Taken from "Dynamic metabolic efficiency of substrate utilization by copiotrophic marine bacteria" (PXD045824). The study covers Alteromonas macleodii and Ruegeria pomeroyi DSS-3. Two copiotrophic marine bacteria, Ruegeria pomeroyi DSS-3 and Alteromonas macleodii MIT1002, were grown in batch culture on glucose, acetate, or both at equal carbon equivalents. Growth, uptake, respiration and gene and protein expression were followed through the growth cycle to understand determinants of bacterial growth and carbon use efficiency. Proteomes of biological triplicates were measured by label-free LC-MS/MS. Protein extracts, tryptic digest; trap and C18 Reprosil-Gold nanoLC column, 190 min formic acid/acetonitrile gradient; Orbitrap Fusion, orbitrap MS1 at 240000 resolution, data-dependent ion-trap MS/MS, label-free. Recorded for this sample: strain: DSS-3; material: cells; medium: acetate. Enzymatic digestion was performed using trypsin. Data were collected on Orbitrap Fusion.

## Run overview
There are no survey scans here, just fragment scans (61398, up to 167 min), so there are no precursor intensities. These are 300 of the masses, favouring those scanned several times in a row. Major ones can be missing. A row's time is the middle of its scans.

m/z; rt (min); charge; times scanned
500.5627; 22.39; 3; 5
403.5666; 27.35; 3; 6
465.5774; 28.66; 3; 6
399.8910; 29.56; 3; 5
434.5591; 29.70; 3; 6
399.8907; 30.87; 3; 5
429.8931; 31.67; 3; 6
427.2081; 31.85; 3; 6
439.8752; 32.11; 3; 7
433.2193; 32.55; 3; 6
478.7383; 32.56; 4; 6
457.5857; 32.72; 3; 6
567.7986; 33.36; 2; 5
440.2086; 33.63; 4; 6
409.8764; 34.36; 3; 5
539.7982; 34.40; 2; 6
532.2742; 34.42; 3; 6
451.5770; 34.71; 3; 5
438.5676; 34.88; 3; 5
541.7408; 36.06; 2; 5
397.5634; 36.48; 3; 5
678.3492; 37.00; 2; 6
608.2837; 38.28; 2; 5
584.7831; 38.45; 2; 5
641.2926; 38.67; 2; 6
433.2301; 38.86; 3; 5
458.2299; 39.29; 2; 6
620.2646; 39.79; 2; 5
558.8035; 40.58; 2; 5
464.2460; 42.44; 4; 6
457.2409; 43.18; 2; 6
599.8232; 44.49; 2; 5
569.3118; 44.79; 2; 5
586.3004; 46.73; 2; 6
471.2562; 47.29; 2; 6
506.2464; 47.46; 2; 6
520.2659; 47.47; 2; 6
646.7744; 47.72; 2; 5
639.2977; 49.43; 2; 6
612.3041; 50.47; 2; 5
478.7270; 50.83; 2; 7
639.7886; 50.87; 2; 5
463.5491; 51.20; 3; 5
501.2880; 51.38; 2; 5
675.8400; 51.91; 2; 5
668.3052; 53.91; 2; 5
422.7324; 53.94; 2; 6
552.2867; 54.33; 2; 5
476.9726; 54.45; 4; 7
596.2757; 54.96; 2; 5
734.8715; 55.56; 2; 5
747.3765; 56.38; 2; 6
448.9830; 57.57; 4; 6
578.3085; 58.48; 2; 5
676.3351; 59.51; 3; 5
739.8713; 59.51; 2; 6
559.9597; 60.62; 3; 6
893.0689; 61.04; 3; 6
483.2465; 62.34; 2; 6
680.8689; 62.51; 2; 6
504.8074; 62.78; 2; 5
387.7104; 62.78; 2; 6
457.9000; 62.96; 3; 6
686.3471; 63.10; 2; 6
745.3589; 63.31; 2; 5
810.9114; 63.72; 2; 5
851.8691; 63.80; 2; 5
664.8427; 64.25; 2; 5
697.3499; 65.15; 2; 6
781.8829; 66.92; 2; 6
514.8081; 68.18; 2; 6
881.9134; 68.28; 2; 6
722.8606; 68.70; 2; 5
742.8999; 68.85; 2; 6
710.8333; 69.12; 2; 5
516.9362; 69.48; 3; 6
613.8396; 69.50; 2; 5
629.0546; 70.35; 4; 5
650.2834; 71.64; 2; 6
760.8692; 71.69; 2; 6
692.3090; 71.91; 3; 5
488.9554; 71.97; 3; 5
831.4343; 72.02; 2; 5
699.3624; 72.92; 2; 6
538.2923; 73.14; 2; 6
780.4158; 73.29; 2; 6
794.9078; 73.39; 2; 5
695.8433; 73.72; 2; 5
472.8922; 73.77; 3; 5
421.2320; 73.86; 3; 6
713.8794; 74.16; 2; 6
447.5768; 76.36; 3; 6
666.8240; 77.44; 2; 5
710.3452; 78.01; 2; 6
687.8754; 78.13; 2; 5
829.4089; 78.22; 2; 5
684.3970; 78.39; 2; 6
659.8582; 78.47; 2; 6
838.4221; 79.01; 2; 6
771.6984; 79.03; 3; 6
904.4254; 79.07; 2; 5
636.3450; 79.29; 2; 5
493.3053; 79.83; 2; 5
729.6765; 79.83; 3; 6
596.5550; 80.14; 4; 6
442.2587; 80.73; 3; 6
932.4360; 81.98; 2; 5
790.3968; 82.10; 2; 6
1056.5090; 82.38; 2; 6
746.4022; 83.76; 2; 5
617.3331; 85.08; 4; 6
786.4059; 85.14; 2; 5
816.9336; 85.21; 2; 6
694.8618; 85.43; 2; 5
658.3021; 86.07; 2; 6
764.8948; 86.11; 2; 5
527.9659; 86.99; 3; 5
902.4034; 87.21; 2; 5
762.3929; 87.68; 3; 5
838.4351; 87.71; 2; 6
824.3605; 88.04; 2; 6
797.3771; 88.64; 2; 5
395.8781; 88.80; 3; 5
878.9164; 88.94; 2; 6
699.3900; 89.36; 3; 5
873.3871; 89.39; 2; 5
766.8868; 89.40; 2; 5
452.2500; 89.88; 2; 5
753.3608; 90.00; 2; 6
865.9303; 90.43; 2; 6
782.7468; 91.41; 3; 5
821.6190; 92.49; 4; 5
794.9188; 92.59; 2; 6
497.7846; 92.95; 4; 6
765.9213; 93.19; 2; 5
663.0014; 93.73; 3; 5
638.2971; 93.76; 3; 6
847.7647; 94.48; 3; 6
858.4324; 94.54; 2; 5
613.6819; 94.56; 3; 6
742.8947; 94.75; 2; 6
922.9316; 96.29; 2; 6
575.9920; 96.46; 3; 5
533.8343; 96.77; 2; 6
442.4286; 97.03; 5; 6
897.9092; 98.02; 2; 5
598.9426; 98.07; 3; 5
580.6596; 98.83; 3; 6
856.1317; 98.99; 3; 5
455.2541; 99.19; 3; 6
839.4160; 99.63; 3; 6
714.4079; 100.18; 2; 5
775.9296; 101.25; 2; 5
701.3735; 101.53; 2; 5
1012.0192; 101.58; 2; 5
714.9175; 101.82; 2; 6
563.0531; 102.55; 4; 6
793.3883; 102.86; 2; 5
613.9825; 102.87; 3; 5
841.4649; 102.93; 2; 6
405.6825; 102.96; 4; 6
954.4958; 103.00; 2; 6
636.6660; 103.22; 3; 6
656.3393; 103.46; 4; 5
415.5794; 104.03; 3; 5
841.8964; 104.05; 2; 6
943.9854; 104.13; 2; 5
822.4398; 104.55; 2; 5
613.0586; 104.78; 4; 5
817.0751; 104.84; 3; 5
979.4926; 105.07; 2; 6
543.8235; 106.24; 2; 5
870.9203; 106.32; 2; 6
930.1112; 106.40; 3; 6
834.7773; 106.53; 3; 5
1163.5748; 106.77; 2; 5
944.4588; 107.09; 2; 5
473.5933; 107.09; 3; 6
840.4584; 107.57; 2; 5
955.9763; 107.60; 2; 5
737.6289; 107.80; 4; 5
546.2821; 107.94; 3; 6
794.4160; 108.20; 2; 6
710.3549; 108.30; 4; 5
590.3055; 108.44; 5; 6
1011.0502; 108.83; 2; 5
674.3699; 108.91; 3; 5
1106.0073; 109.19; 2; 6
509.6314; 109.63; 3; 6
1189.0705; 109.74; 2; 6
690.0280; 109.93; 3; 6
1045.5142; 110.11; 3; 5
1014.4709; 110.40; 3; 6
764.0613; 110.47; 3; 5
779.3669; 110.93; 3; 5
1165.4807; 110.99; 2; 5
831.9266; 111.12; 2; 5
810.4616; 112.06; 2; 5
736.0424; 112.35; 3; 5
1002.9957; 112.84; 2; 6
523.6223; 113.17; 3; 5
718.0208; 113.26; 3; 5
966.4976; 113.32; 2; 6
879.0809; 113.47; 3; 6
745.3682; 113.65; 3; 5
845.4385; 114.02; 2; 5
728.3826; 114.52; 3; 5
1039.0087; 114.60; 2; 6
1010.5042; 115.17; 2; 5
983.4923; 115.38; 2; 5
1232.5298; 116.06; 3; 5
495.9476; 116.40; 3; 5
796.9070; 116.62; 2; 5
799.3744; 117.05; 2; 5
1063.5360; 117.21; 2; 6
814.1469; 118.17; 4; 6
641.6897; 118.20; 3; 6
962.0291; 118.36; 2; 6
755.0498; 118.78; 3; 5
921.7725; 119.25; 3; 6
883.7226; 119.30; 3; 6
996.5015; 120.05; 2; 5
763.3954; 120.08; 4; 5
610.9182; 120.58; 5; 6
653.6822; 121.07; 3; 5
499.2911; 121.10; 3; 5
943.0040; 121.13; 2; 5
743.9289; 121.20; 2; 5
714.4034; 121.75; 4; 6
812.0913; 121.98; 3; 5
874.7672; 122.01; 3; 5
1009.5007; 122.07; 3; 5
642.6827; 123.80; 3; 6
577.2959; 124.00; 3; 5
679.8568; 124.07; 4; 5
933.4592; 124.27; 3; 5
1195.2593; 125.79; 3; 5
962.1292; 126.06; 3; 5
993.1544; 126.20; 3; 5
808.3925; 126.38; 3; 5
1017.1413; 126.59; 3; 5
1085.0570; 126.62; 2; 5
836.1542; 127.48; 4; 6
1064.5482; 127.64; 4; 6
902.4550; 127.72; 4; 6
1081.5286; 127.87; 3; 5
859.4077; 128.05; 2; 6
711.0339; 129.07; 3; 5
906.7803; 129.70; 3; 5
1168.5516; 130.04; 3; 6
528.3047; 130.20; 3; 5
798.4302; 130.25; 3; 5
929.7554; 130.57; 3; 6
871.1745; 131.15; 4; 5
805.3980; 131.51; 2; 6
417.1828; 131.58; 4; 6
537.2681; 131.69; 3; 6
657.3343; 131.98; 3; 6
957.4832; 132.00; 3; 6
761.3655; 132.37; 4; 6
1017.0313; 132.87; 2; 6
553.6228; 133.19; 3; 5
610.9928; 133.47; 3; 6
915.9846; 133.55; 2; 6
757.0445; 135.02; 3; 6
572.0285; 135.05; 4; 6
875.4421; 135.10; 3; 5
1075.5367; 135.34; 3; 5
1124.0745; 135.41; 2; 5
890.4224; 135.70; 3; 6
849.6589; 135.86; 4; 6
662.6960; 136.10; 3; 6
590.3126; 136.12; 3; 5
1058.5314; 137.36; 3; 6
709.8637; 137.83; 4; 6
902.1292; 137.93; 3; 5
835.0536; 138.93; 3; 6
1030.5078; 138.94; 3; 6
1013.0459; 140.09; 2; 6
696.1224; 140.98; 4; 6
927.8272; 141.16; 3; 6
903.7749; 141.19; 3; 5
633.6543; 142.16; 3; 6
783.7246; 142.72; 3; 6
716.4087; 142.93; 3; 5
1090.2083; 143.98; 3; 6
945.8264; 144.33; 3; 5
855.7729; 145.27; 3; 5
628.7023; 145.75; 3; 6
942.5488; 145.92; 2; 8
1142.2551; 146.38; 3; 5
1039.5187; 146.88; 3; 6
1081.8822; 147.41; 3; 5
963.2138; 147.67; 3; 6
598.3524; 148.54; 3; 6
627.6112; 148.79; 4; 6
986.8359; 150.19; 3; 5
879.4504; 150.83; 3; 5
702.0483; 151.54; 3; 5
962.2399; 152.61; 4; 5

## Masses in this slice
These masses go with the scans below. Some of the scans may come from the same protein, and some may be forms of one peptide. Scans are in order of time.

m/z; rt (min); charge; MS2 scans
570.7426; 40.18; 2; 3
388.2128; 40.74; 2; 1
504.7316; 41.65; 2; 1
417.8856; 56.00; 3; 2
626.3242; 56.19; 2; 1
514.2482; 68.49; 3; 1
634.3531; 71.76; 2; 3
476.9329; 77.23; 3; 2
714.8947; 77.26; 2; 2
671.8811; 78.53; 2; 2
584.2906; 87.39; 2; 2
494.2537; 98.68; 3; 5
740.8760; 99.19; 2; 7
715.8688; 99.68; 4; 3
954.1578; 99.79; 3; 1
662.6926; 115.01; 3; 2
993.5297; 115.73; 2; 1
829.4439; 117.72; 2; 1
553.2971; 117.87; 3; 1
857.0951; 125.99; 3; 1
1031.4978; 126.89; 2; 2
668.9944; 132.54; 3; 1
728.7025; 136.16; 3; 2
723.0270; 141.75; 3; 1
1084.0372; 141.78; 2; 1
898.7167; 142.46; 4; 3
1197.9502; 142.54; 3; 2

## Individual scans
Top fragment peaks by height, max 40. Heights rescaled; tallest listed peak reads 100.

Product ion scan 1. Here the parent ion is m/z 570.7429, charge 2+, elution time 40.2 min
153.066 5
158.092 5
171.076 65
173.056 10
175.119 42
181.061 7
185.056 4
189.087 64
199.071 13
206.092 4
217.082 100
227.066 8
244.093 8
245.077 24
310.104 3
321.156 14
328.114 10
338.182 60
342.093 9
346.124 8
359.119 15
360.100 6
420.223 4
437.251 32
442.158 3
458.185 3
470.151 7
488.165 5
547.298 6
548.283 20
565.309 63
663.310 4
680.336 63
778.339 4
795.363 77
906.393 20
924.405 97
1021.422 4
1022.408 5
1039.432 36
Peptide: TDEDDQVYR
Probability correct: 99%
Matched peaks: y1 (175.119), y2 (338.182), y3 (437.251), y4 (565.309), y5 (680.336), y6 (795.363), y7 (924.405), y8 (1039.432), b2 (217.082), b3 (346.124), y1-NH3 (158.092), y2-NH3 (321.156), y3-NH3 (420.223), y4-H2O (547.298), y4-NH3 (548.283), y5-NH3 (663.310), y6-NH3 (778.339), y7-H2O (906.393), y8-H2O (1021.422), y8-NH3 (1022.408), b2-H2O (199.071), b3-H2O (328.114), a2 (189.087), int DE-H2O (227.066), int DQ (244.093), int DE (245.077), int DDQ (359.119), int DDQV (458.185), int EDDQ (488.165)

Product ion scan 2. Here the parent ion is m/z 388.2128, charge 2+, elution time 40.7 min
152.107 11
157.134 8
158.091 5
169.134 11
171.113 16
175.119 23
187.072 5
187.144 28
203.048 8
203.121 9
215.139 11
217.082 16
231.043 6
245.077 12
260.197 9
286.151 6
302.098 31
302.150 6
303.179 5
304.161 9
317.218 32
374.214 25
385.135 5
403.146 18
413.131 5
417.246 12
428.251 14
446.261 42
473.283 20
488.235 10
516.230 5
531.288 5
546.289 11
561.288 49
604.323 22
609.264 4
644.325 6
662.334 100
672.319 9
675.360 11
Peptide: LTDEGLK
Probability correct: 99%
Matched peaks: y2 (260.197), y3 (317.218), y4 (446.261), y5 (561.288), y6 (662.334), b2 (215.139), b5 (516.230), y4-H2O (428.251), y6-H2O (644.325), a2 (187.144), a5 (488.235), int GL (171.113), int EG (187.072), int TD (217.082), int DE (245.077), int DEG (302.098), int TDEG (403.146)

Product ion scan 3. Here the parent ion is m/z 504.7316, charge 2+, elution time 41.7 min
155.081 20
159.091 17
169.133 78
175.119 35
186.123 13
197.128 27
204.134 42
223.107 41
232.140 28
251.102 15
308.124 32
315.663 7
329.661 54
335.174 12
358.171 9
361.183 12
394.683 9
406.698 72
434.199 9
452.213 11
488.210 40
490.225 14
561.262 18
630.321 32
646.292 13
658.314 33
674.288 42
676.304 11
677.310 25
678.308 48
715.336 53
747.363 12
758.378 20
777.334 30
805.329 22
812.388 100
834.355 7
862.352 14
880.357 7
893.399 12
Peptide: RDSEWMGK
Probability correct: 99%
Matched peaks: y2 (204.134), y3 (335.174), b4 (488.210), b5 (674.288), b6 (805.329), b7 (862.352), y2-H2O (186.123), a5 (646.292), a6 (777.334), a7 (834.355), imm W (159.091)

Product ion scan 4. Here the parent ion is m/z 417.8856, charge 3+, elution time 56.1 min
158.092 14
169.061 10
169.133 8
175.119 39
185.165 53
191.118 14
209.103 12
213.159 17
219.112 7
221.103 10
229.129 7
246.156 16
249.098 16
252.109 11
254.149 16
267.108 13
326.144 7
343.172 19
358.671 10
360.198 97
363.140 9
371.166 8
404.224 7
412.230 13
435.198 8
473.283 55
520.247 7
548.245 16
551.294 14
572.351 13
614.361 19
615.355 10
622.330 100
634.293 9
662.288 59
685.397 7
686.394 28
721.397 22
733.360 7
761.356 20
Peptide: EGIEHNVLNAR
Probability correct: 99%
Matched peaks: y1 (175.119), y2 (246.156), y3 (360.198), y4 (473.283), y5 (572.351), y6 (686.394), y7++ (412.230), y1-NH3 (158.092), y2-NH3 (229.129), y3-NH3 (343.172), b2-H2O (169.061), b5-H2O (548.245), b6-H2O (662.288), b7-H2O (761.356), int EH-H2O (249.098), int HN (252.109), int EH (267.108)
Probable second peptide in the scan: IVAFQTR, 2+, precursor 417.74. Ions: b2 (213.159), y3 (404.224), y4 (551.294), y5 (622.330), y6 (721.397)

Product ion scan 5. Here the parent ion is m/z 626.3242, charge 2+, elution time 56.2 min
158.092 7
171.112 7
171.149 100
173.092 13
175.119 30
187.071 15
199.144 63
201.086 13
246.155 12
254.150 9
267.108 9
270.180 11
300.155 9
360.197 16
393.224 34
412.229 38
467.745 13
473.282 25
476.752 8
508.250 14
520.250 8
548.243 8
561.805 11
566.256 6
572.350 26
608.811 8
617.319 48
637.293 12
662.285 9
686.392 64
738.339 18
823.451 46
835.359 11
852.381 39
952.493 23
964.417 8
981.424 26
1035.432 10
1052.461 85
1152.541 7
The same neutral mass as scan 4, in a different charge state and at about the same time. Recurring here: scan 4's y1, y2, y3, y4, y5, y6 and y7++.
Peptide: EGIEHNVLNAR
Probability correct: 99%
Matched peaks: y1 (175.119), y2 (246.155), y3 (360.197), y4 (473.282), y5 (572.350), y6 (686.392), y7 (823.451), y7++ (412.229), y8 (952.493), y8++ (476.752), y10++ (561.805), b2 (187.071), b3 (300.155), b5 (566.256), y1-NH3 (158.092), y8-H2O++ (467.745), b5-H2O (548.243), b6-H2O (662.285), prec-H2O++ (617.319), int GI (171.112), int EH (267.108)
Probable second peptide in the scan: VVAENTEDFAR, 2+, precursor 625.80. Ions: b2 (199.144), b3 (270.180), y3 (393.224), y4 (508.250), y5 (637.293), y6 (738.339), y7 (852.381), y8 (981.424), y9 (1052.461)

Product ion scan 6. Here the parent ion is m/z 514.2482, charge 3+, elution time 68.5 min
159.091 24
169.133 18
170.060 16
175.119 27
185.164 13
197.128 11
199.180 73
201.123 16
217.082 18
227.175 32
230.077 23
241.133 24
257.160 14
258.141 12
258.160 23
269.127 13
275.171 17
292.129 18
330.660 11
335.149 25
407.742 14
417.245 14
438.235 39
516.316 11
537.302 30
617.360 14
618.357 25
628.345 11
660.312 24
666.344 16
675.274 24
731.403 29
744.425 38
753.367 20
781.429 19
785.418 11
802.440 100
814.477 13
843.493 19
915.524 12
Peptide: DNMKGELSEVYQK
Probability correct: 99%
Matched peaks: y2 (275.171), y3 (438.235), y4 (537.302), y5 (666.344), b2 (230.077), b6 (675.274), y2-H2O (257.160), y2-NH3 (258.141)
Probable second peptide in the scan: LLANTVIER, 2+, precursor 514.81. Ions: y1 (175.119), b2 (227.175), y3 (417.245), y4 (516.316), y5 (617.360), y6 (731.403), y7 (802.440), y8 (915.524)

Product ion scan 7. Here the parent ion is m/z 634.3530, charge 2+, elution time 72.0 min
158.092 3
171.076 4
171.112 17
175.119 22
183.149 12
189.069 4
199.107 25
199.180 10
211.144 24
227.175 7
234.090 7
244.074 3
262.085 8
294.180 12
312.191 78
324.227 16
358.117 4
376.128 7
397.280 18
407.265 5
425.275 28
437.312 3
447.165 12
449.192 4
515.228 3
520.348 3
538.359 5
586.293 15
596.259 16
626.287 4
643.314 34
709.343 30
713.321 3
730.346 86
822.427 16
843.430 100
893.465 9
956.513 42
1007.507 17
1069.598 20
Peptide: TPLIISGPAQDR
Probability correct: 99%
Matched peaks: y1 (175.119), y5 (586.293), y6 (643.314), y7 (730.346), y8 (843.430), y9 (956.513), y10 (1069.598), b2 (199.107), b3 (312.191), b4 (425.275), b5 (538.359), y1-NH3 (158.092), y6-NH3 (626.287), y7-NH3 (713.321), b3-H2O (294.180), b4-H2O (407.265), b5-H2O (520.348), a2 (171.112), a4 (397.280), int PL-CO (183.149), int LI-CO (199.180), int PL (211.144), int LI (227.175), int PLI (324.227), int PLII (437.312)
Probable second peptide in the scan: C[+57.0215]TNAIIFC[+57.0215]NR, 2+, precursor 634.80. Ions: b2 (262.085), b3 (376.128), b4 (447.165), y3 (449.192), y4 (596.259), y5 (709.343), y6 (822.427), y7 (893.465), y8 (1007.507)

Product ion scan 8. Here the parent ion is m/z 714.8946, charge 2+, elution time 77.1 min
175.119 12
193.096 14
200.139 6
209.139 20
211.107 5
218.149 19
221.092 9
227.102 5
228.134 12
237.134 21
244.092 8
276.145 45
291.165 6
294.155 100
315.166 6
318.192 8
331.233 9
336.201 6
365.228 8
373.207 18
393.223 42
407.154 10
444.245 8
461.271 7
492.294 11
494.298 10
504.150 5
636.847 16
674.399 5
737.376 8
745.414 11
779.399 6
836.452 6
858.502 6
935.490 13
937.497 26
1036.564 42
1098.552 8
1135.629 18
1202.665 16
Peptide: GVHVVTVNEYLAK
Probability correct: 99%
Matched peaks: y2 (218.149), y3 (331.233), y4 (494.298), y6 (737.376), y7 (836.452), y8 (937.497), y9 (1036.564), y10 (1135.629), y11++ (636.847), b3 (294.155), b4 (393.223), b5 (492.294), b9 (935.490), b10 (1098.552), y2-H2O (200.139), b3-H2O (276.145), b7-H2O (674.399), a4 (365.228), int VH-CO (209.139), int VH (237.134), int NE (244.092), int VHV (336.201), int NEY (407.154)
Probable second peptide in the scan: VQSGTVLGQVGISGK, 2+, precursor 715.40. Ions: b2 (228.134), y3 (291.165), b3 (315.166), y5 (461.271), y8 (745.414), y9 (858.502), y13 (1202.665)

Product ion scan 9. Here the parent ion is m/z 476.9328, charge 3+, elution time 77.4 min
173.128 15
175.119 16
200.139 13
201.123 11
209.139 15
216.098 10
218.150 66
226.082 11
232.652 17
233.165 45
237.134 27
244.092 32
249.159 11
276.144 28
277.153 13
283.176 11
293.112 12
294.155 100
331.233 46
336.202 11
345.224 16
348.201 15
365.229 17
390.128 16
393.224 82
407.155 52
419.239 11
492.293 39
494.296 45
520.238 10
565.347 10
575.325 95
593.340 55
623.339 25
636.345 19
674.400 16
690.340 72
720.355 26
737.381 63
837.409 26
Same neutral mass as scan 8, at another charge and at about the same time. The peaks in common include that scan's b3, b4, b5, y2, y3, y4 and y6.
Peptide: GVHVVTVNEYLAK
Probability correct: 99%
Matched peaks: y2 (218.150), y3 (331.233), y4 (494.296), y5 (623.339), y6 (737.381), b3 (294.155), b4 (393.224), b5 (492.293), b6 (593.340), y2-H2O (200.139), y2-NH3 (201.123), y6-NH3 (720.355), b3-H2O (276.144), b6-H2O (575.325), b7-H2O (674.400), a4 (365.229), a6 (565.347), int VH-CO (209.139), int NE-CO (216.098), int NE-H2O (226.082), int VH (237.134), int NE (244.092), int YL-CO (249.159), int YL (277.153), int EY (293.112), int VHV (336.202), int NEY (407.155), int NEYL (520.238)

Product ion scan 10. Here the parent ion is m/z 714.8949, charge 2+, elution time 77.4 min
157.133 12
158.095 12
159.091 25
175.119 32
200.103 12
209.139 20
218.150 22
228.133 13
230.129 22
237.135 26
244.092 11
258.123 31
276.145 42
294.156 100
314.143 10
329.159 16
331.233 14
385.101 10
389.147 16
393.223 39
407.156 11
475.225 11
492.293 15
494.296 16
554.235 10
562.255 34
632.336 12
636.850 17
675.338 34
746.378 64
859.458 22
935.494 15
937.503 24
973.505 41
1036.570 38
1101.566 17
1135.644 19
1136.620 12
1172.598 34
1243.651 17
Same precursor as scan 8 and at about the same time. The peaks in common include scan 8's b9, y2, y3, y4, y8, y9, y10 and y11++.
Peptide: GVHVVTVNEYLAK
Probability correct: 99%
Matched peaks: y2 (218.150), y3 (331.233), y4 (494.296), y8 (937.503), y9 (1036.570), y10 (1135.644), y11++ (636.850), b3 (294.156), b4 (393.223), b5 (492.293), b9 (935.494), b3-H2O (276.145), int NEY-H2O (389.147), int NEY (407.156)
Probable second peptide in the scan: WAAQNLALSGQDR, 2+, precursor 715.36. Ions: y1 (175.119), b2 (258.123), b3 (329.159), y4 (475.225), y5 (562.255), y6 (675.338), y7 (746.378), y8 (859.458), y9 (973.505), y10 (1101.566), y11 (1172.598)

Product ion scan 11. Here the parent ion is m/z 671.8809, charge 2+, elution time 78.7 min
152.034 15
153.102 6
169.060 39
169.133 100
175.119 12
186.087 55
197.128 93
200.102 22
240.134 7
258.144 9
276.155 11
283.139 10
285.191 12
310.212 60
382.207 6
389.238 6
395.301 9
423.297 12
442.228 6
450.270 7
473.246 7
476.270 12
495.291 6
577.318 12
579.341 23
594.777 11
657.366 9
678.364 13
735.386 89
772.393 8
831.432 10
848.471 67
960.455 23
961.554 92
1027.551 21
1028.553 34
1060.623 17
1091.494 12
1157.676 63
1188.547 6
Peptide: GQPVLLGTTSIEK
Probability correct: 99%
Matched peaks: y2 (276.155), y3 (389.238), y4 (476.270), y5 (577.318), y6 (678.364), y7 (735.386), y8 (848.471), y9 (961.554), y10 (1060.623), y11 (1157.676), y11++ (579.341), b2 (186.087), b3 (283.139), b4 (382.207), b5 (495.291), y2-H2O (258.144), b2-NH3 (169.060), int PV-CO (169.133), int PV (197.128), int PVL (310.212), int PVLL (423.297)
Probable second peptide in the scan: GVPMGMDAISPNR, 2+, precursor 672.82. Ions: y1 (175.119), y4 (473.246), y6 (657.366), y7 (772.393), y9 (960.455), y10 (1091.494), y11 (1188.547)

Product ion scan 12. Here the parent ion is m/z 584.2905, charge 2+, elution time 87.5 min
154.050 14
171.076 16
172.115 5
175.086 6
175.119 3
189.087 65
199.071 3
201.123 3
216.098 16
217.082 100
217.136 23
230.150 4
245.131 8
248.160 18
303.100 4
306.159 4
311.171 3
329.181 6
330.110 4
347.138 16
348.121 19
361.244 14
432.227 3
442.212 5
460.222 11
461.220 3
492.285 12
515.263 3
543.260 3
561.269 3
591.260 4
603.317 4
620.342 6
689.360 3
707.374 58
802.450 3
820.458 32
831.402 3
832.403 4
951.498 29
Peptide: SEMLSQMLTK
Probability correct: 99%
Matched peaks: y2 (248.160), y3 (361.244), y4 (492.285), y5 (620.342), y6 (707.374), y7 (820.458), y8 (951.498), b2 (217.082), b3 (348.121), y2-H2O (230.150), y5-NH3 (603.317), y6-H2O (689.360), y7-H2O (802.450), b2-H2O (199.071), b3-H2O (330.110), a2 (189.087), int LS (201.123), int SQ (216.098), int ML-CO (217.136), int ML (245.131), int LSQ-H2O (311.171), int LSQ (329.181), int SQM (347.138), int MLSQ (460.222)

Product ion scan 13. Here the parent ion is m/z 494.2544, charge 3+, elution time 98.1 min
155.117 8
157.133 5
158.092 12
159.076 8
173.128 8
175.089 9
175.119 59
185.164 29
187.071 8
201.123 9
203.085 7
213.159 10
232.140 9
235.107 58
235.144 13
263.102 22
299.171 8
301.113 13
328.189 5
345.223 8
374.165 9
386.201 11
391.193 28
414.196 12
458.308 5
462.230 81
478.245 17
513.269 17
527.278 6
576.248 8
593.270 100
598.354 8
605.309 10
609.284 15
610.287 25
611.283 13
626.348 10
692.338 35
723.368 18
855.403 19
Peptide: VLDAGGLYVMASER
Probability correct: 99%
Matched peaks: y1 (175.119), y3 (391.193), y4 (462.230), y5 (593.270), y6 (692.338), y7 (855.403), b2 (213.159), b3 (328.189), b6 (513.269), b7 (626.348), y1-NH3 (158.092), y3-NH3 (374.165), y5-NH3 (576.248), a2 (185.164), a7 (598.354), int AS (159.076), int MA-CO (175.089), int DA (187.071), int MA (203.085), int AGGL (299.171), int DAGG (301.113)

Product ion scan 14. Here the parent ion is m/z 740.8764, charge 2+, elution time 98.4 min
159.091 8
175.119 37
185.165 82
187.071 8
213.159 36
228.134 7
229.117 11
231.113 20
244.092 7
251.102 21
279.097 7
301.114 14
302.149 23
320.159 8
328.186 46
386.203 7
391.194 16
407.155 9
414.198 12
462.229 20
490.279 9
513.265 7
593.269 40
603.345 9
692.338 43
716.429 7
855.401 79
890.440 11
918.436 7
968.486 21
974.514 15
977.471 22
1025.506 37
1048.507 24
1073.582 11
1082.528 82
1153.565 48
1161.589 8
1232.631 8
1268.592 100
The same neutral mass as scan 13, in a different charge state and at about the same time. Recurring here: that scan's b3, b6, y1, y3, y4, y5, y6 and y7.
Peptide: VLDAGGLYVMASER
Probability correct: 99%
Matched peaks: y1 (175.119), y3 (391.194), y4 (462.229), y5 (593.269), y6 (692.338), y7 (855.401), y8 (968.486), y9 (1025.506), y10 (1082.528), y11 (1153.565), y12 (1268.592), b2 (213.159), b3 (328.186), b6 (513.265), a2 (185.165), int DA (187.071), int GGL (228.134), int LD (229.117), int DAG (244.092), int DAGG (301.114)
Probable second peptide in the scan: FTALASGEVDMLAR, 2+, precursor 740.88. Ions: b3 (320.159), y4 (490.279), y8 (890.440), y9 (977.471), y10 (1048.507), y11 (1161.589), y12 (1232.631)

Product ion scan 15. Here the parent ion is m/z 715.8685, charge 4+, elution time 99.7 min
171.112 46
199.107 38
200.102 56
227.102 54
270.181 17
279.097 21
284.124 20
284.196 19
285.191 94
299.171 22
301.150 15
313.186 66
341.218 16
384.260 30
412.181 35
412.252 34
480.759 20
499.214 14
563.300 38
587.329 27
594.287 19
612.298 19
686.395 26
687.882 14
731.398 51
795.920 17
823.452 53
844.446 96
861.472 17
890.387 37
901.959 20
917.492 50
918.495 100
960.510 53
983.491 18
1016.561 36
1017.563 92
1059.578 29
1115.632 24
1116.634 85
Peptide: GLLPEGQSLYDPESTTIVHHVNQGLR
Probability correct: 99%
Matched peaks: y5 (587.329), y6 (686.395), y7 (823.452), y8 (960.510), y8++ (480.759), y9 (1059.578), y12++ (687.882), y13++ (731.398), y14++ (795.920), y15++ (844.446), y15+++ (563.300), y16++ (901.959), y17++ (983.491), b2 (171.112), b3 (284.196), int PEG (284.124), int QGL (299.171), int PEGQ (412.181), int PEGQS (499.214), int PEGQSL (612.298)
Probable second peptide in the scan: AAGIVVGSVDELVAK, 2+, precursor 714.41. Ions: b3 (200.102), b4 (313.186), b5 (412.252), y9 (917.492), y10 (1016.561), y11 (1115.632)

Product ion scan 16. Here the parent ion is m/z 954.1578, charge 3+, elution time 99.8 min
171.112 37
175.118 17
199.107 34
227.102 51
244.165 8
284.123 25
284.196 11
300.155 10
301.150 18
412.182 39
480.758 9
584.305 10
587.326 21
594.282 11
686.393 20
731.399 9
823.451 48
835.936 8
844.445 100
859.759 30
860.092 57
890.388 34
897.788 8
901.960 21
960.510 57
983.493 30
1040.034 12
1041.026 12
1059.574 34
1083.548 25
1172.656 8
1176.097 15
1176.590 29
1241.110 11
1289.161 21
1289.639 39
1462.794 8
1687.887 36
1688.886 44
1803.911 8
The same neutral mass as scan 15, in a different charge state and at about the same time. The peaks in common include scan 15's y7, y8, y8++, y9, y13++, y15++, y16++ and y17++.
Peptide: GLLPEGQSLYDPESTTIVHHVNQGLR
Probability correct: 99%
Matched peaks: y1 (175.118), y5 (587.326), y6 (686.393), y7 (823.451), y8 (960.510), y8++ (480.758), y9 (1059.574), y10 (1172.656), y13++ (731.399), y15 (1687.887), y15++ (844.445), y16++ (901.960), y17++ (983.493), y18++ (1040.034), y19++ (1083.548), y21++ (1176.097), y23+++ (859.759), b2 (171.112), b3 (284.196), y15-NH3++ (835.936), int PE-CO (199.107), int PE (227.102), int PEG (284.123), int PEGQ (412.182), y23+++ 13C (860.092), y21++ 13C (1176.590), y15 13C (1688.886)

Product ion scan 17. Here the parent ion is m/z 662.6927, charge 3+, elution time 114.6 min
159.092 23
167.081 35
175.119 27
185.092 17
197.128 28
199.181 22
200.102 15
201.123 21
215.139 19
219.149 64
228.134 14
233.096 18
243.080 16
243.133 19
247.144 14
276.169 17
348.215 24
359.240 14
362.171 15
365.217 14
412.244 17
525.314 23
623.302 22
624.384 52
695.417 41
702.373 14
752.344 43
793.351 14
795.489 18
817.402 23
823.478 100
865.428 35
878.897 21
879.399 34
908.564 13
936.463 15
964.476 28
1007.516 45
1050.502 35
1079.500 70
Peptide: ATRPVVAQINALEEEFAK
Probability correct: 99%
Matched peaks: y3 (365.217), y5 (623.302), y6 (752.344), y7 (865.428), y8 (936.463), y9 (1050.502), b5 (525.314), b6 (624.384), b7 (695.417), b7++ (348.215), b8 (823.478), b8++ (412.244), y2-NH3 (201.123), int PV (197.128), int AQ (200.102), int LE-CO (215.139), int IN (228.134), int LE (243.133)
Probable second peptide in the scan: FVDFDDLDALR, 2+, precursor 663.32. Ions: y1 (175.119), b2 (247.144), y3 (359.240), b3 (362.171), y6 (702.373), y7 (817.402), y8 (964.476), y9 (1079.500)

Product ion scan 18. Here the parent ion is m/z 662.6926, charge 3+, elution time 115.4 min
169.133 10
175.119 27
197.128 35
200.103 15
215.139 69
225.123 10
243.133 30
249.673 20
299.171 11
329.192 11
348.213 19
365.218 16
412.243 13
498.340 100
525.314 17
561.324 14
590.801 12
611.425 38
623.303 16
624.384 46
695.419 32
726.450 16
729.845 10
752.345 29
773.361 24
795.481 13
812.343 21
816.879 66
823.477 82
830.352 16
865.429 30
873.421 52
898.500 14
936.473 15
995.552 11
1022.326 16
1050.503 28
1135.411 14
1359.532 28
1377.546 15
Same precursor as scan 17. The peaks in common include that scan's b8, b8++, y3, y5, y6, y7, y8 and y9.
Peptide: ATRPVVAQINALEEEFAK
Probability correct: 99%
Matched peaks: y3 (365.218), y5 (623.303), y6 (752.345), y7 (865.429), y8 (936.473), y9 (1050.503), b3 (329.192), b5 (525.314), b6 (624.384), b7 (695.419), b7++ (348.213), b8 (823.477), b8++ (412.243), b11++ (561.324), a8 (795.481), int VAQ (299.171)

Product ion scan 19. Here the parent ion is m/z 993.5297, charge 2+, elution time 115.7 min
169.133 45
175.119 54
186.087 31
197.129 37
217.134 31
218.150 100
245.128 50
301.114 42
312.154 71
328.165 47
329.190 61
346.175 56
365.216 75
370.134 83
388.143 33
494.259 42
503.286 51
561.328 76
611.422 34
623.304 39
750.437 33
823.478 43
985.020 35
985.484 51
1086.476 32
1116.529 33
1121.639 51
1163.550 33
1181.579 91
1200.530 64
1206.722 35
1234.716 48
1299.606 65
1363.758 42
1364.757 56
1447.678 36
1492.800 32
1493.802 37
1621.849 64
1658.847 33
Same neutral mass as scan 18, in a different charge state and at about the same time. The peaks in common include that scan's b3, b8, b11++, y3 and y5.
Peptide: ATRPVVAQINALEEEFAK
Probability correct: 90%
Matched peaks: y2 (218.150), y3 (365.216), y4 (494.259), y5 (623.304), b3 (329.190), b8 (823.478), b11 (1121.639), b11++ (561.328), b12 (1234.716), b13 (1363.758), b14 (1492.800), b15 (1621.849), a12 (1206.722), prec-NH3++ (985.020), b13 13C (1364.757), b14 13C (1493.802)
Probable second peptide in the scan: DGQSVGAPVDLADGFVHFSTAEQAGETAAK, 3+, precursor 992.46. Ions: b3 (301.114), b4 (388.143), y12 (1163.550), y14 (1447.678)

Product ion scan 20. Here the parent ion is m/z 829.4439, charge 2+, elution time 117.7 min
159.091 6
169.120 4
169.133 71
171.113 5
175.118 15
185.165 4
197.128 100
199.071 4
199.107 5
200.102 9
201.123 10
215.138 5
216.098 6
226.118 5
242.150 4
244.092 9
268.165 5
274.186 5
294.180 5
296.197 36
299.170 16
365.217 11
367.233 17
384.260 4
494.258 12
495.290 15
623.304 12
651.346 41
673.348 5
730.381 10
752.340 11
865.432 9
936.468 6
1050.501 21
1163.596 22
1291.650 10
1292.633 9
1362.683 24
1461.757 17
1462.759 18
Against scan 19, the neutral mass is about 328.17 Da lighter. Recurring here: that scan's y3, y4 and y5.
Peptide: PVVAQINALEEEFAK
Probability correct: 99%
Matched peaks: y3 (365.217), y4 (494.258), y5 (623.304), y6 (752.340), y7 (865.432), y8 (936.468), y9 (1050.501), y10 (1163.596), y11 (1291.650), y12 (1362.683), y13 (1461.757), b2 (197.128), b3 (296.197), b4 (367.233), b5 (495.290), y2-NH3 (201.123), a2 (169.133), int VA (171.113), int AQ (200.102), int QI (242.150), int VAQ (299.170), y13 13C (1462.759)

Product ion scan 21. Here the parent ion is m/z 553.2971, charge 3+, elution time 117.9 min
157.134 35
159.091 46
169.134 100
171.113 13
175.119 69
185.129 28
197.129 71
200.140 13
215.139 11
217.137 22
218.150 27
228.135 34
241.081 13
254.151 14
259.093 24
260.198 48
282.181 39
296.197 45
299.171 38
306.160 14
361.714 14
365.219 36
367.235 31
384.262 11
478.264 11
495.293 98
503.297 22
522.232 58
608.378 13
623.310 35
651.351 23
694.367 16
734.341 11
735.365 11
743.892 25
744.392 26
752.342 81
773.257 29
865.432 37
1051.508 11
Same neutral mass as scan 20, at another charge and at about the same time. Shared peaks include scan 20's b2, b3, b4, b5, y3, y5, y6 and y7.
Peptide: PVVAQINALEEEFAK
Probability correct: 99%
Matched peaks: y2 (218.150), y3 (365.219), y5 (623.310), y6 (752.342), y7 (865.432), b2 (197.129), b3 (296.197), b4 (367.235), b5 (495.293), b6 (608.378), y2-H2O (200.140), y6-H2O (734.341), b5-NH3 (478.264), a2 (169.134), int AL-CO (157.134), int VA (171.113), int AL (185.129), int IN (228.135), int EE-H2O (241.081), int EE (259.093), int VAQ (299.171)

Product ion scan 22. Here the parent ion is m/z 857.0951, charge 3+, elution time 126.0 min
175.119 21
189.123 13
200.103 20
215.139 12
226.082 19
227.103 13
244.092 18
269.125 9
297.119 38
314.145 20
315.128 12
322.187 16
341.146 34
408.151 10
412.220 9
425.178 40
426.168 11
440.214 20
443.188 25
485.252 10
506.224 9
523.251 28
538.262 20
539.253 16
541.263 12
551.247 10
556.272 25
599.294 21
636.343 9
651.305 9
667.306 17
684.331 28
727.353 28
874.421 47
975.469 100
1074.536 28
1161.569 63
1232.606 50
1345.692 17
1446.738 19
Peptide: ENAQIQPENVTLASVTFQNYFR
Probability correct: 99%
Matched peaks: y1 (175.119), y2 (322.187), y3 (485.252), y4 (599.294), y5 (727.353), y6 (874.421), y7 (975.469), y8 (1074.536), y9 (1161.569), y10 (1232.606), y11 (1345.692), y12 (1446.738), b2 (244.092), b3 (315.128), b4 (443.188), b5 (556.272), b6 (684.331), b2-H2O (226.082), b3-H2O (297.119), b4-H2O (425.178), b5-H2O (538.262), b6-NH3 (667.306), int AQ (200.103), int TL (215.139), int PE (227.103), int NAQ (314.145), int PEN (341.146), int PENV (440.214), int PENVT (541.263)

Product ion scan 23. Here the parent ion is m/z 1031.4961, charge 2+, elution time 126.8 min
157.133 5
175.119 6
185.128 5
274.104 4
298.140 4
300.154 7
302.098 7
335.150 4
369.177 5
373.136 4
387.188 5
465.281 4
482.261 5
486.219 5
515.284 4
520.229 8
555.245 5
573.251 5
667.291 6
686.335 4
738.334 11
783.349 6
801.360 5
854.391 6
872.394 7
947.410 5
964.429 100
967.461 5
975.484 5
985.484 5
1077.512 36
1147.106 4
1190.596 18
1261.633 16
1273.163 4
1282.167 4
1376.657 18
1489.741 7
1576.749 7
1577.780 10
Peptide: ALDGESLDALLPEAFANC[+57.0215]R
Probability correct: 99%
Matched peaks: y1 (175.119), y2 (335.150), y4 (520.229), y5 (667.291), y6 (738.334), y8 (964.429), y9 (1077.512), y10 (1190.596), y11 (1261.633), y12 (1376.657), y13 (1489.741), b2 (185.128), b3 (300.154), b5 (486.219), b6 (573.251), b7 (686.335), b8 (801.360), b9 (872.394), b10 (985.484), y8-NH3 (947.410), b6-H2O (555.245), b8-H2O (783.349), b9-H2O (854.391), b10-H2O (967.461), a2 (157.133), int GES (274.104), int PEA (298.140), int DGE (302.098), int GESL (387.188)

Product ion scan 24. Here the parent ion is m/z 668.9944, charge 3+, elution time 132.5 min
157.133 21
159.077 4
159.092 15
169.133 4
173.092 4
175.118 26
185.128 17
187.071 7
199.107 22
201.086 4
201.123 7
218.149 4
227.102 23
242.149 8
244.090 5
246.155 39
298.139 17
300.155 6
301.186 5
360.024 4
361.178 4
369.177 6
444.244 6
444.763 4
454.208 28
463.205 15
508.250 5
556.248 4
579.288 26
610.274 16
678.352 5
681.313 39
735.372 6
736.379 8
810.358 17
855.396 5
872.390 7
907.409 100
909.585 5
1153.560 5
Against scan 23, the neutral mass is about 57.02 Da lighter. Shared peaks include scan 23's b2, b3, b9 and y1. Shifted by that mass: that scan's y4 to 463.205, y5 to 610.274, y6 to 681.313, y8 to 907.409.
Peptide: ALDGESLDALLPEAFANCR
Probability correct: 99%
Matched peaks: y1 (175.118), y4 (463.205), y5 (610.274), y6 (681.313), y7 (810.358), y8 (907.409), y8++ (454.208), b2 (185.128), b3 (300.155), b9 (872.390), a2 (157.133), int GE-CO (159.077), int EA-CO (173.092), int GE (187.071), int PE-CO (199.107), int EA (201.086), int SL (201.123), int PE (227.102), int PEA (298.139)

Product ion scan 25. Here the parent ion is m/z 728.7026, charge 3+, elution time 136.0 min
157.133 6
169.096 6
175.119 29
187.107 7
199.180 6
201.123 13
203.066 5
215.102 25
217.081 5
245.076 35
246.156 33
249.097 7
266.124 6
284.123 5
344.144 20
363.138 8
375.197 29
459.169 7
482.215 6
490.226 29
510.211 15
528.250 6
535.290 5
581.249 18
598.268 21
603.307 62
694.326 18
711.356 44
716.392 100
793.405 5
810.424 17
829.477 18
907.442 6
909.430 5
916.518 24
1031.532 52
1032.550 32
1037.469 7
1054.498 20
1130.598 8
Peptide: QHNFAIVDEVDSILIDEAR
Probability correct: 99%
Matched peaks: y1 (175.119), y2 (246.156), y3 (375.197), y4 (490.226), y5 (603.307), y6 (716.392), y7 (829.477), y8 (916.518), y9 (1031.532), y10 (1130.598), b2 (266.124), b5 (598.268), b6 (711.356), b7 (810.424), b9 (1054.498), b2-NH3 (249.097), b3-NH3 (363.138), b4-NH3 (510.211), b5-NH3 (581.249), b6-NH3 (694.326), b7-NH3 (793.405), b8-H2O (907.442), b9-NH3 (1037.469), int VD-CO (187.107), int SI (201.123), int DS (203.066), int VD (215.102), int DE-CO (217.081), int DE (245.076), int VDE (344.144), int DEVD (459.169)

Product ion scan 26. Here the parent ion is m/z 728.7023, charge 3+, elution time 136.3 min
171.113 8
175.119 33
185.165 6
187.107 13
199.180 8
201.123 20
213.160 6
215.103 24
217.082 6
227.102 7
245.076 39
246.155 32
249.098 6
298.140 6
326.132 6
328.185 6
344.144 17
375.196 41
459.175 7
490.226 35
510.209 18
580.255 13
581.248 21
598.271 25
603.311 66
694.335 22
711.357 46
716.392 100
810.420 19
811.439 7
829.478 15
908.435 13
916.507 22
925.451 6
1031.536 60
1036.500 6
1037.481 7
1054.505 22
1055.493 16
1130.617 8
Same precursor as scan 25 and at about the same time. Recurring here: scan 25's y3, y4, y5, y6, y7, y8, y9 and y10.
Peptide: QHNFAIVDEVDSILIDEAR
Probability correct: 99%
Matched peaks: y1 (175.119), y2 (246.155), y3 (375.196), y4 (490.226), y5 (603.311), y6 (716.392), y7 (829.478), y8 (916.507), y9 (1031.536), y10 (1130.617), b5 (598.271), b6 (711.357), b7 (810.420), b8 (925.451), b9 (1054.505), b2-NH3 (249.098), b4-NH3 (510.209), b5-H2O (580.255), b5-NH3 (581.248), b6-NH3 (694.335), b8-NH3 (908.435), b9-NH3 (1037.481), int IV-CO (185.165), int VD-CO (187.107), int SI (201.123), int IV (213.160), int VD (215.103), int DE-CO (217.082), int DE (245.076), int VDE-H2O (326.132), int IVD (328.185), int VDE (344.144), int DEVD (459.175)

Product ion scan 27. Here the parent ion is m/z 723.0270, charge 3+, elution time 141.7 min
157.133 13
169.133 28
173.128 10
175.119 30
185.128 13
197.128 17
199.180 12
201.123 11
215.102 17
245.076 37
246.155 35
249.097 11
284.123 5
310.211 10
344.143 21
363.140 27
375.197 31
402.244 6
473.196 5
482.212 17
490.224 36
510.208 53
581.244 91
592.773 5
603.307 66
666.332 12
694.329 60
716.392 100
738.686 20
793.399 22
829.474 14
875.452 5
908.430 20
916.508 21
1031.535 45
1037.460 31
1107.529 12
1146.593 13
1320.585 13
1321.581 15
Compared with scan 26, this peptide measures about 17.03 Da lighter. Recurring here: that scan's y2, y3, y4, y5, y6, y7, y8 and y9. Shifted by that mass: that scan's b5 to 581.244, b6 to 694.329, b7 to 793.399, b8 to 908.430, b9 to 1037.460.
Peptide: [-17.0265]-QHNFAIVDEVDSILIDEAR
Probability correct: 99%
Matched peaks: y1 (175.119), y2 (246.155), y3 (375.197), y4 (490.224), y5 (603.307), y6 (716.392), y7 (829.474), y8 (916.508), y9 (1031.535), b2 (249.097), b3 (363.140), b4 (510.208), b5 (581.244), b6 (694.329), b7 (793.399), b8 (908.430), b9 (1037.460), y4-NH3 (473.196), b12-H2O (1320.585), a4 (482.212), a6 (666.332), int AI-CO (157.133), int SI-CO (173.128), int AI (185.128), int SI (201.123), int VD (215.102), int DE (245.076), int VDE (344.143), b12-H2O 13C (1321.581)

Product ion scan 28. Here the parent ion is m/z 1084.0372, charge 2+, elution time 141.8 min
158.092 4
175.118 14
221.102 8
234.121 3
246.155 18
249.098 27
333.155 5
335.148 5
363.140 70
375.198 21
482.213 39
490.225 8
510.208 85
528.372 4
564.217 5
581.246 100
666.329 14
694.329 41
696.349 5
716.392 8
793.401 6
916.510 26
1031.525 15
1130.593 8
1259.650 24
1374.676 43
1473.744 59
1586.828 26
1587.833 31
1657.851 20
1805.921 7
The same neutral mass as scan 27, in a different charge state and at about the same time. The peaks in common include scan 27's b7, y1, y2, y3, y4, y6, y8 and y9.
Peptide: [-17.0265]-QHNFAIVDEVDSILIDEAR
Probability correct: 99%
Matched peaks: y1 (175.118), y2 (246.155), y3 (375.198), y4 (490.225), y6 (716.392), y8 (916.510), y9 (1031.525), y10 (1130.593), y11 (1259.650), y12 (1374.676), y13 (1473.744), y14 (1586.828), y15 (1657.851), b2 (249.098), b3 (363.140), b4 (510.208), b5 (581.246), b6 (694.329), b7 (793.401), y1-NH3 (158.092), b5-NH3 (564.217), a2 (221.102), a3 (335.148), a4 (482.213), int NFA (333.155), y14 13C (1587.833)

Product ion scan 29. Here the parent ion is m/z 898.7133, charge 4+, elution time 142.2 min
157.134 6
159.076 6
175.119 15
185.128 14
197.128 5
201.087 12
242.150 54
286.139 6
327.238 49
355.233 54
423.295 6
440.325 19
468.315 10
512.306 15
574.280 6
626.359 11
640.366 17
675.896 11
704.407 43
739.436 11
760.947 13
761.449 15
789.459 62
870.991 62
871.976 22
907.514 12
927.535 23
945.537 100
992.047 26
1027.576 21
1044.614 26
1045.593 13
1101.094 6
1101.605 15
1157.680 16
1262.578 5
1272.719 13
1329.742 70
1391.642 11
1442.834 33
Peptide: LSGMTGTALTEAEEFAEIYGLGVVEVPTNRPIAR
Probability correct: 90%
Matched peaks: y1 (175.119), y9++ (512.306), y11++ (626.359), y12++ (675.896), y13++ (704.407), y14++ (760.947), y15++ (789.459), y16++ (870.991), y17++ (927.535), y18++ (992.047), y19++ (1027.576), y20++ (1101.094), b13 (1262.578), b14 (1391.642), y8-NH3 (907.514), y14++ 13C (761.449), y20++ 13C (1101.605)
Probable second peptide in the scan: LAGLIGDLVPVEAAFALK, 2+, precursor 899.03. Ions: b2 (185.128), b3 (242.150), b4 (355.233), b5 (468.315), b7 (640.366), y9 (945.537), y10 (1044.614), y12 (1272.719), y13 (1329.742)

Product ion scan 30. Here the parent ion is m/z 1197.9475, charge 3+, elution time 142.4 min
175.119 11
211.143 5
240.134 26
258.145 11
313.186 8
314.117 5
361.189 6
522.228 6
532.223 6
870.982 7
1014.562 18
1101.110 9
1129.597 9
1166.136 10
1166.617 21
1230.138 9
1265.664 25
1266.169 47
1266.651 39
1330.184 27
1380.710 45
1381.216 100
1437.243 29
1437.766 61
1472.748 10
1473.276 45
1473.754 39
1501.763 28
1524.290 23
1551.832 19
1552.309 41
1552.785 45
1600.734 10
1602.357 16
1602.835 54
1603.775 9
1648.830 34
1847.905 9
Same neutral mass as scan 29, in a different charge state and at about the same time. Recurring here: scan 29's y1, y16++ and y20++.
Peptide: LSGMTGTALTEAEEFAEIYGLGVVEVPTNRPIAR
Probability correct: 90%
Matched peaks: y1 (175.119), y16++ (870.982), y20++ (1101.110), y22++ (1230.138), y23++ (1265.664), y24++ (1330.184), y25++ (1380.710), y26++ (1437.243), y27++ (1472.748), y29++ (1551.832), y30++ (1602.357), b3 (258.145), b3-H2O (240.134), y23++ 13C (1266.169), y25++ 13C (1381.216)

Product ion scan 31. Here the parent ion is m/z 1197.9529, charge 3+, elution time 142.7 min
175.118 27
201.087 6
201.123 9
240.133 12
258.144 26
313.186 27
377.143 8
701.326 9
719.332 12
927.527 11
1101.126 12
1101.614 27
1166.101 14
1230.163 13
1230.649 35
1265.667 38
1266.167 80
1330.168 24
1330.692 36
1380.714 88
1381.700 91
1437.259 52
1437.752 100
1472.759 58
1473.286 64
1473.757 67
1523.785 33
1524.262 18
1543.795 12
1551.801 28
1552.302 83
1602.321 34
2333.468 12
The same precursor as scan 30 and at about the same time. Shared peaks include that scan's y20++, y22++, y23++, y24++, y25++, y26++, y27++ and y29++.
Peptide: LSGMTGTALTEAEEFAEIYGLGVVEVPTNRPIAR
Probability correct: 90%
Matched peaks: y1 (175.118), y17++ (927.527), y20++ (1101.126), y22++ (1230.163), y23++ (1265.667), y24++ (1330.168), y25++ (1380.714), y26++ (1437.259), y27++ (1472.759), y29++ (1551.801), y30++ (1602.321), b2 (201.123), b3 (258.144), b8 (719.332), b3-H2O (240.133), b8-H2O (701.326), y23++ 13C (1266.167), y26++ 13C (1437.752), y29++ 13C (1552.302)

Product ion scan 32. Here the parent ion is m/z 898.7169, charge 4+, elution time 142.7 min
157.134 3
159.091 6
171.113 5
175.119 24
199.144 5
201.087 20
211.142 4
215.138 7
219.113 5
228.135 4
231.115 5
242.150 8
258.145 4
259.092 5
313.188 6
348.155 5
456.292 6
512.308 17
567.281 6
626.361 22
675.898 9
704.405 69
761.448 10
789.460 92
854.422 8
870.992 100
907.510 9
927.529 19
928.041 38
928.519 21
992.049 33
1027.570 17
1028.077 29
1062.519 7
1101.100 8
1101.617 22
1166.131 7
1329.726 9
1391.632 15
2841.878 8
Same neutral mass as scan 31, in a different charge state and at about the same time. Shared peaks include scan 31's b3, y1 and y17++.
Peptide: LSGMTGTALTEAEEFAEIYGLGVVEVPTNRPIAR
Probability correct: 90%
Matched peaks: y1 (175.119), y4 (456.292), y9++ (512.308), y11++ (626.361), y12++ (675.898), y13++ (704.405), y15++ (789.460), y16++ (870.992), y17++ (927.529), y18++ (992.049), y19++ (1027.570), y20++ (1101.100), b3 (258.145), b11 (1062.519), b14 (1391.632), y8-NH3 (907.510), int GL (171.113), int VV (199.144), int EA (201.087), int PI (211.142), int LT (215.138), int FA (219.113), int GLG (228.135), int EE (259.092), int EFA (348.155), y19++ 13C (1028.077)

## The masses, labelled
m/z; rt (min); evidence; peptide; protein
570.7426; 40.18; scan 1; TDEDDQVYR; secA1
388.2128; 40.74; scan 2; LTDEGLK; secA1
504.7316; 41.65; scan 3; RDSEWMGK; secA1
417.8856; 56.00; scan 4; EGIEHNVLNAR; secA1
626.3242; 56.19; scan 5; EGIEHNVLNAR; secA1
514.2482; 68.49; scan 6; DNMKGELSEVYQK; secA1
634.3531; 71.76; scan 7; TPLIISGPAQDR; secA1
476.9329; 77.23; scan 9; GVHVVTVNEYLAK; secA1
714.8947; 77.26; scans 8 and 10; GVHVVTVNEYLAK; secA1
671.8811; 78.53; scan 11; GQPVLLGTTSIEK; secA1
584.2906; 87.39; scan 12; SEMLSQMLTK; secA1
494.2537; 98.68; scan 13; VLDAGGLYVMASER; secA1
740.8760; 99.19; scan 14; VLDAGGLYVMASER; secA1
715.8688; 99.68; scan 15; GLLPEGQSLYDPESTTIVHHVNQGLR; secA1
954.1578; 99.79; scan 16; GLLPEGQSLYDPESTTIVHHVNQGLR; secA1
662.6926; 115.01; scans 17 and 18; ATRPVVAQINALEEEFAK; secA1
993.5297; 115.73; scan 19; ATRPVVAQINALEEEFAK; secA1
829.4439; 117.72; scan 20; PVVAQINALEEEFAK; secA1
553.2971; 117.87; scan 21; PVVAQINALEEEFAK; secA1
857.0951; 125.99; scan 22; ENAQIQPENVTLASVTFQNYFR; secA1
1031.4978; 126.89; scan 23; ALDGESLDALLPEAFANC[+57.0215]R; secA1
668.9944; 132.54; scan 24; ALDGESLDALLPEAFANCR; secA1
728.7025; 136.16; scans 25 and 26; QHNFAIVDEVDSILIDEAR; secA1
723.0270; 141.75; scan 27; [-17.0265]-QHNFAIVDEVDSILIDEAR; secA1
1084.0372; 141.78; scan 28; [-17.0265]-QHNFAIVDEVDSILIDEAR; secA1
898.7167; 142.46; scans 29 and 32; LSGMTGTALTEAEEFAEIYGLGVVEVPTNRPIAR; secA1
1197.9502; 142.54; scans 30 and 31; LSGMTGTALTEAEEFAEIYGLGVVEVPTNRPIAR; secA1

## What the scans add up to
- Scans 1, 2, 3, 4, 5, 6, 7, 8, 9, 10, 11, 12, 13, 14, 15, 16, 17, 18, 19, 20, 21, 22, 23, 24, 25, 26, 27, 28, 29, 30, 31 and 32: 17 peptides of Protein translocase subunit SecA 1 (secA1, Q5LWK0). These scans cover residues 22-46, 56-74, 127-147, 191-234, 280-305, 351-372, 377-419, 439-472 and 543-556 of its 901 residues.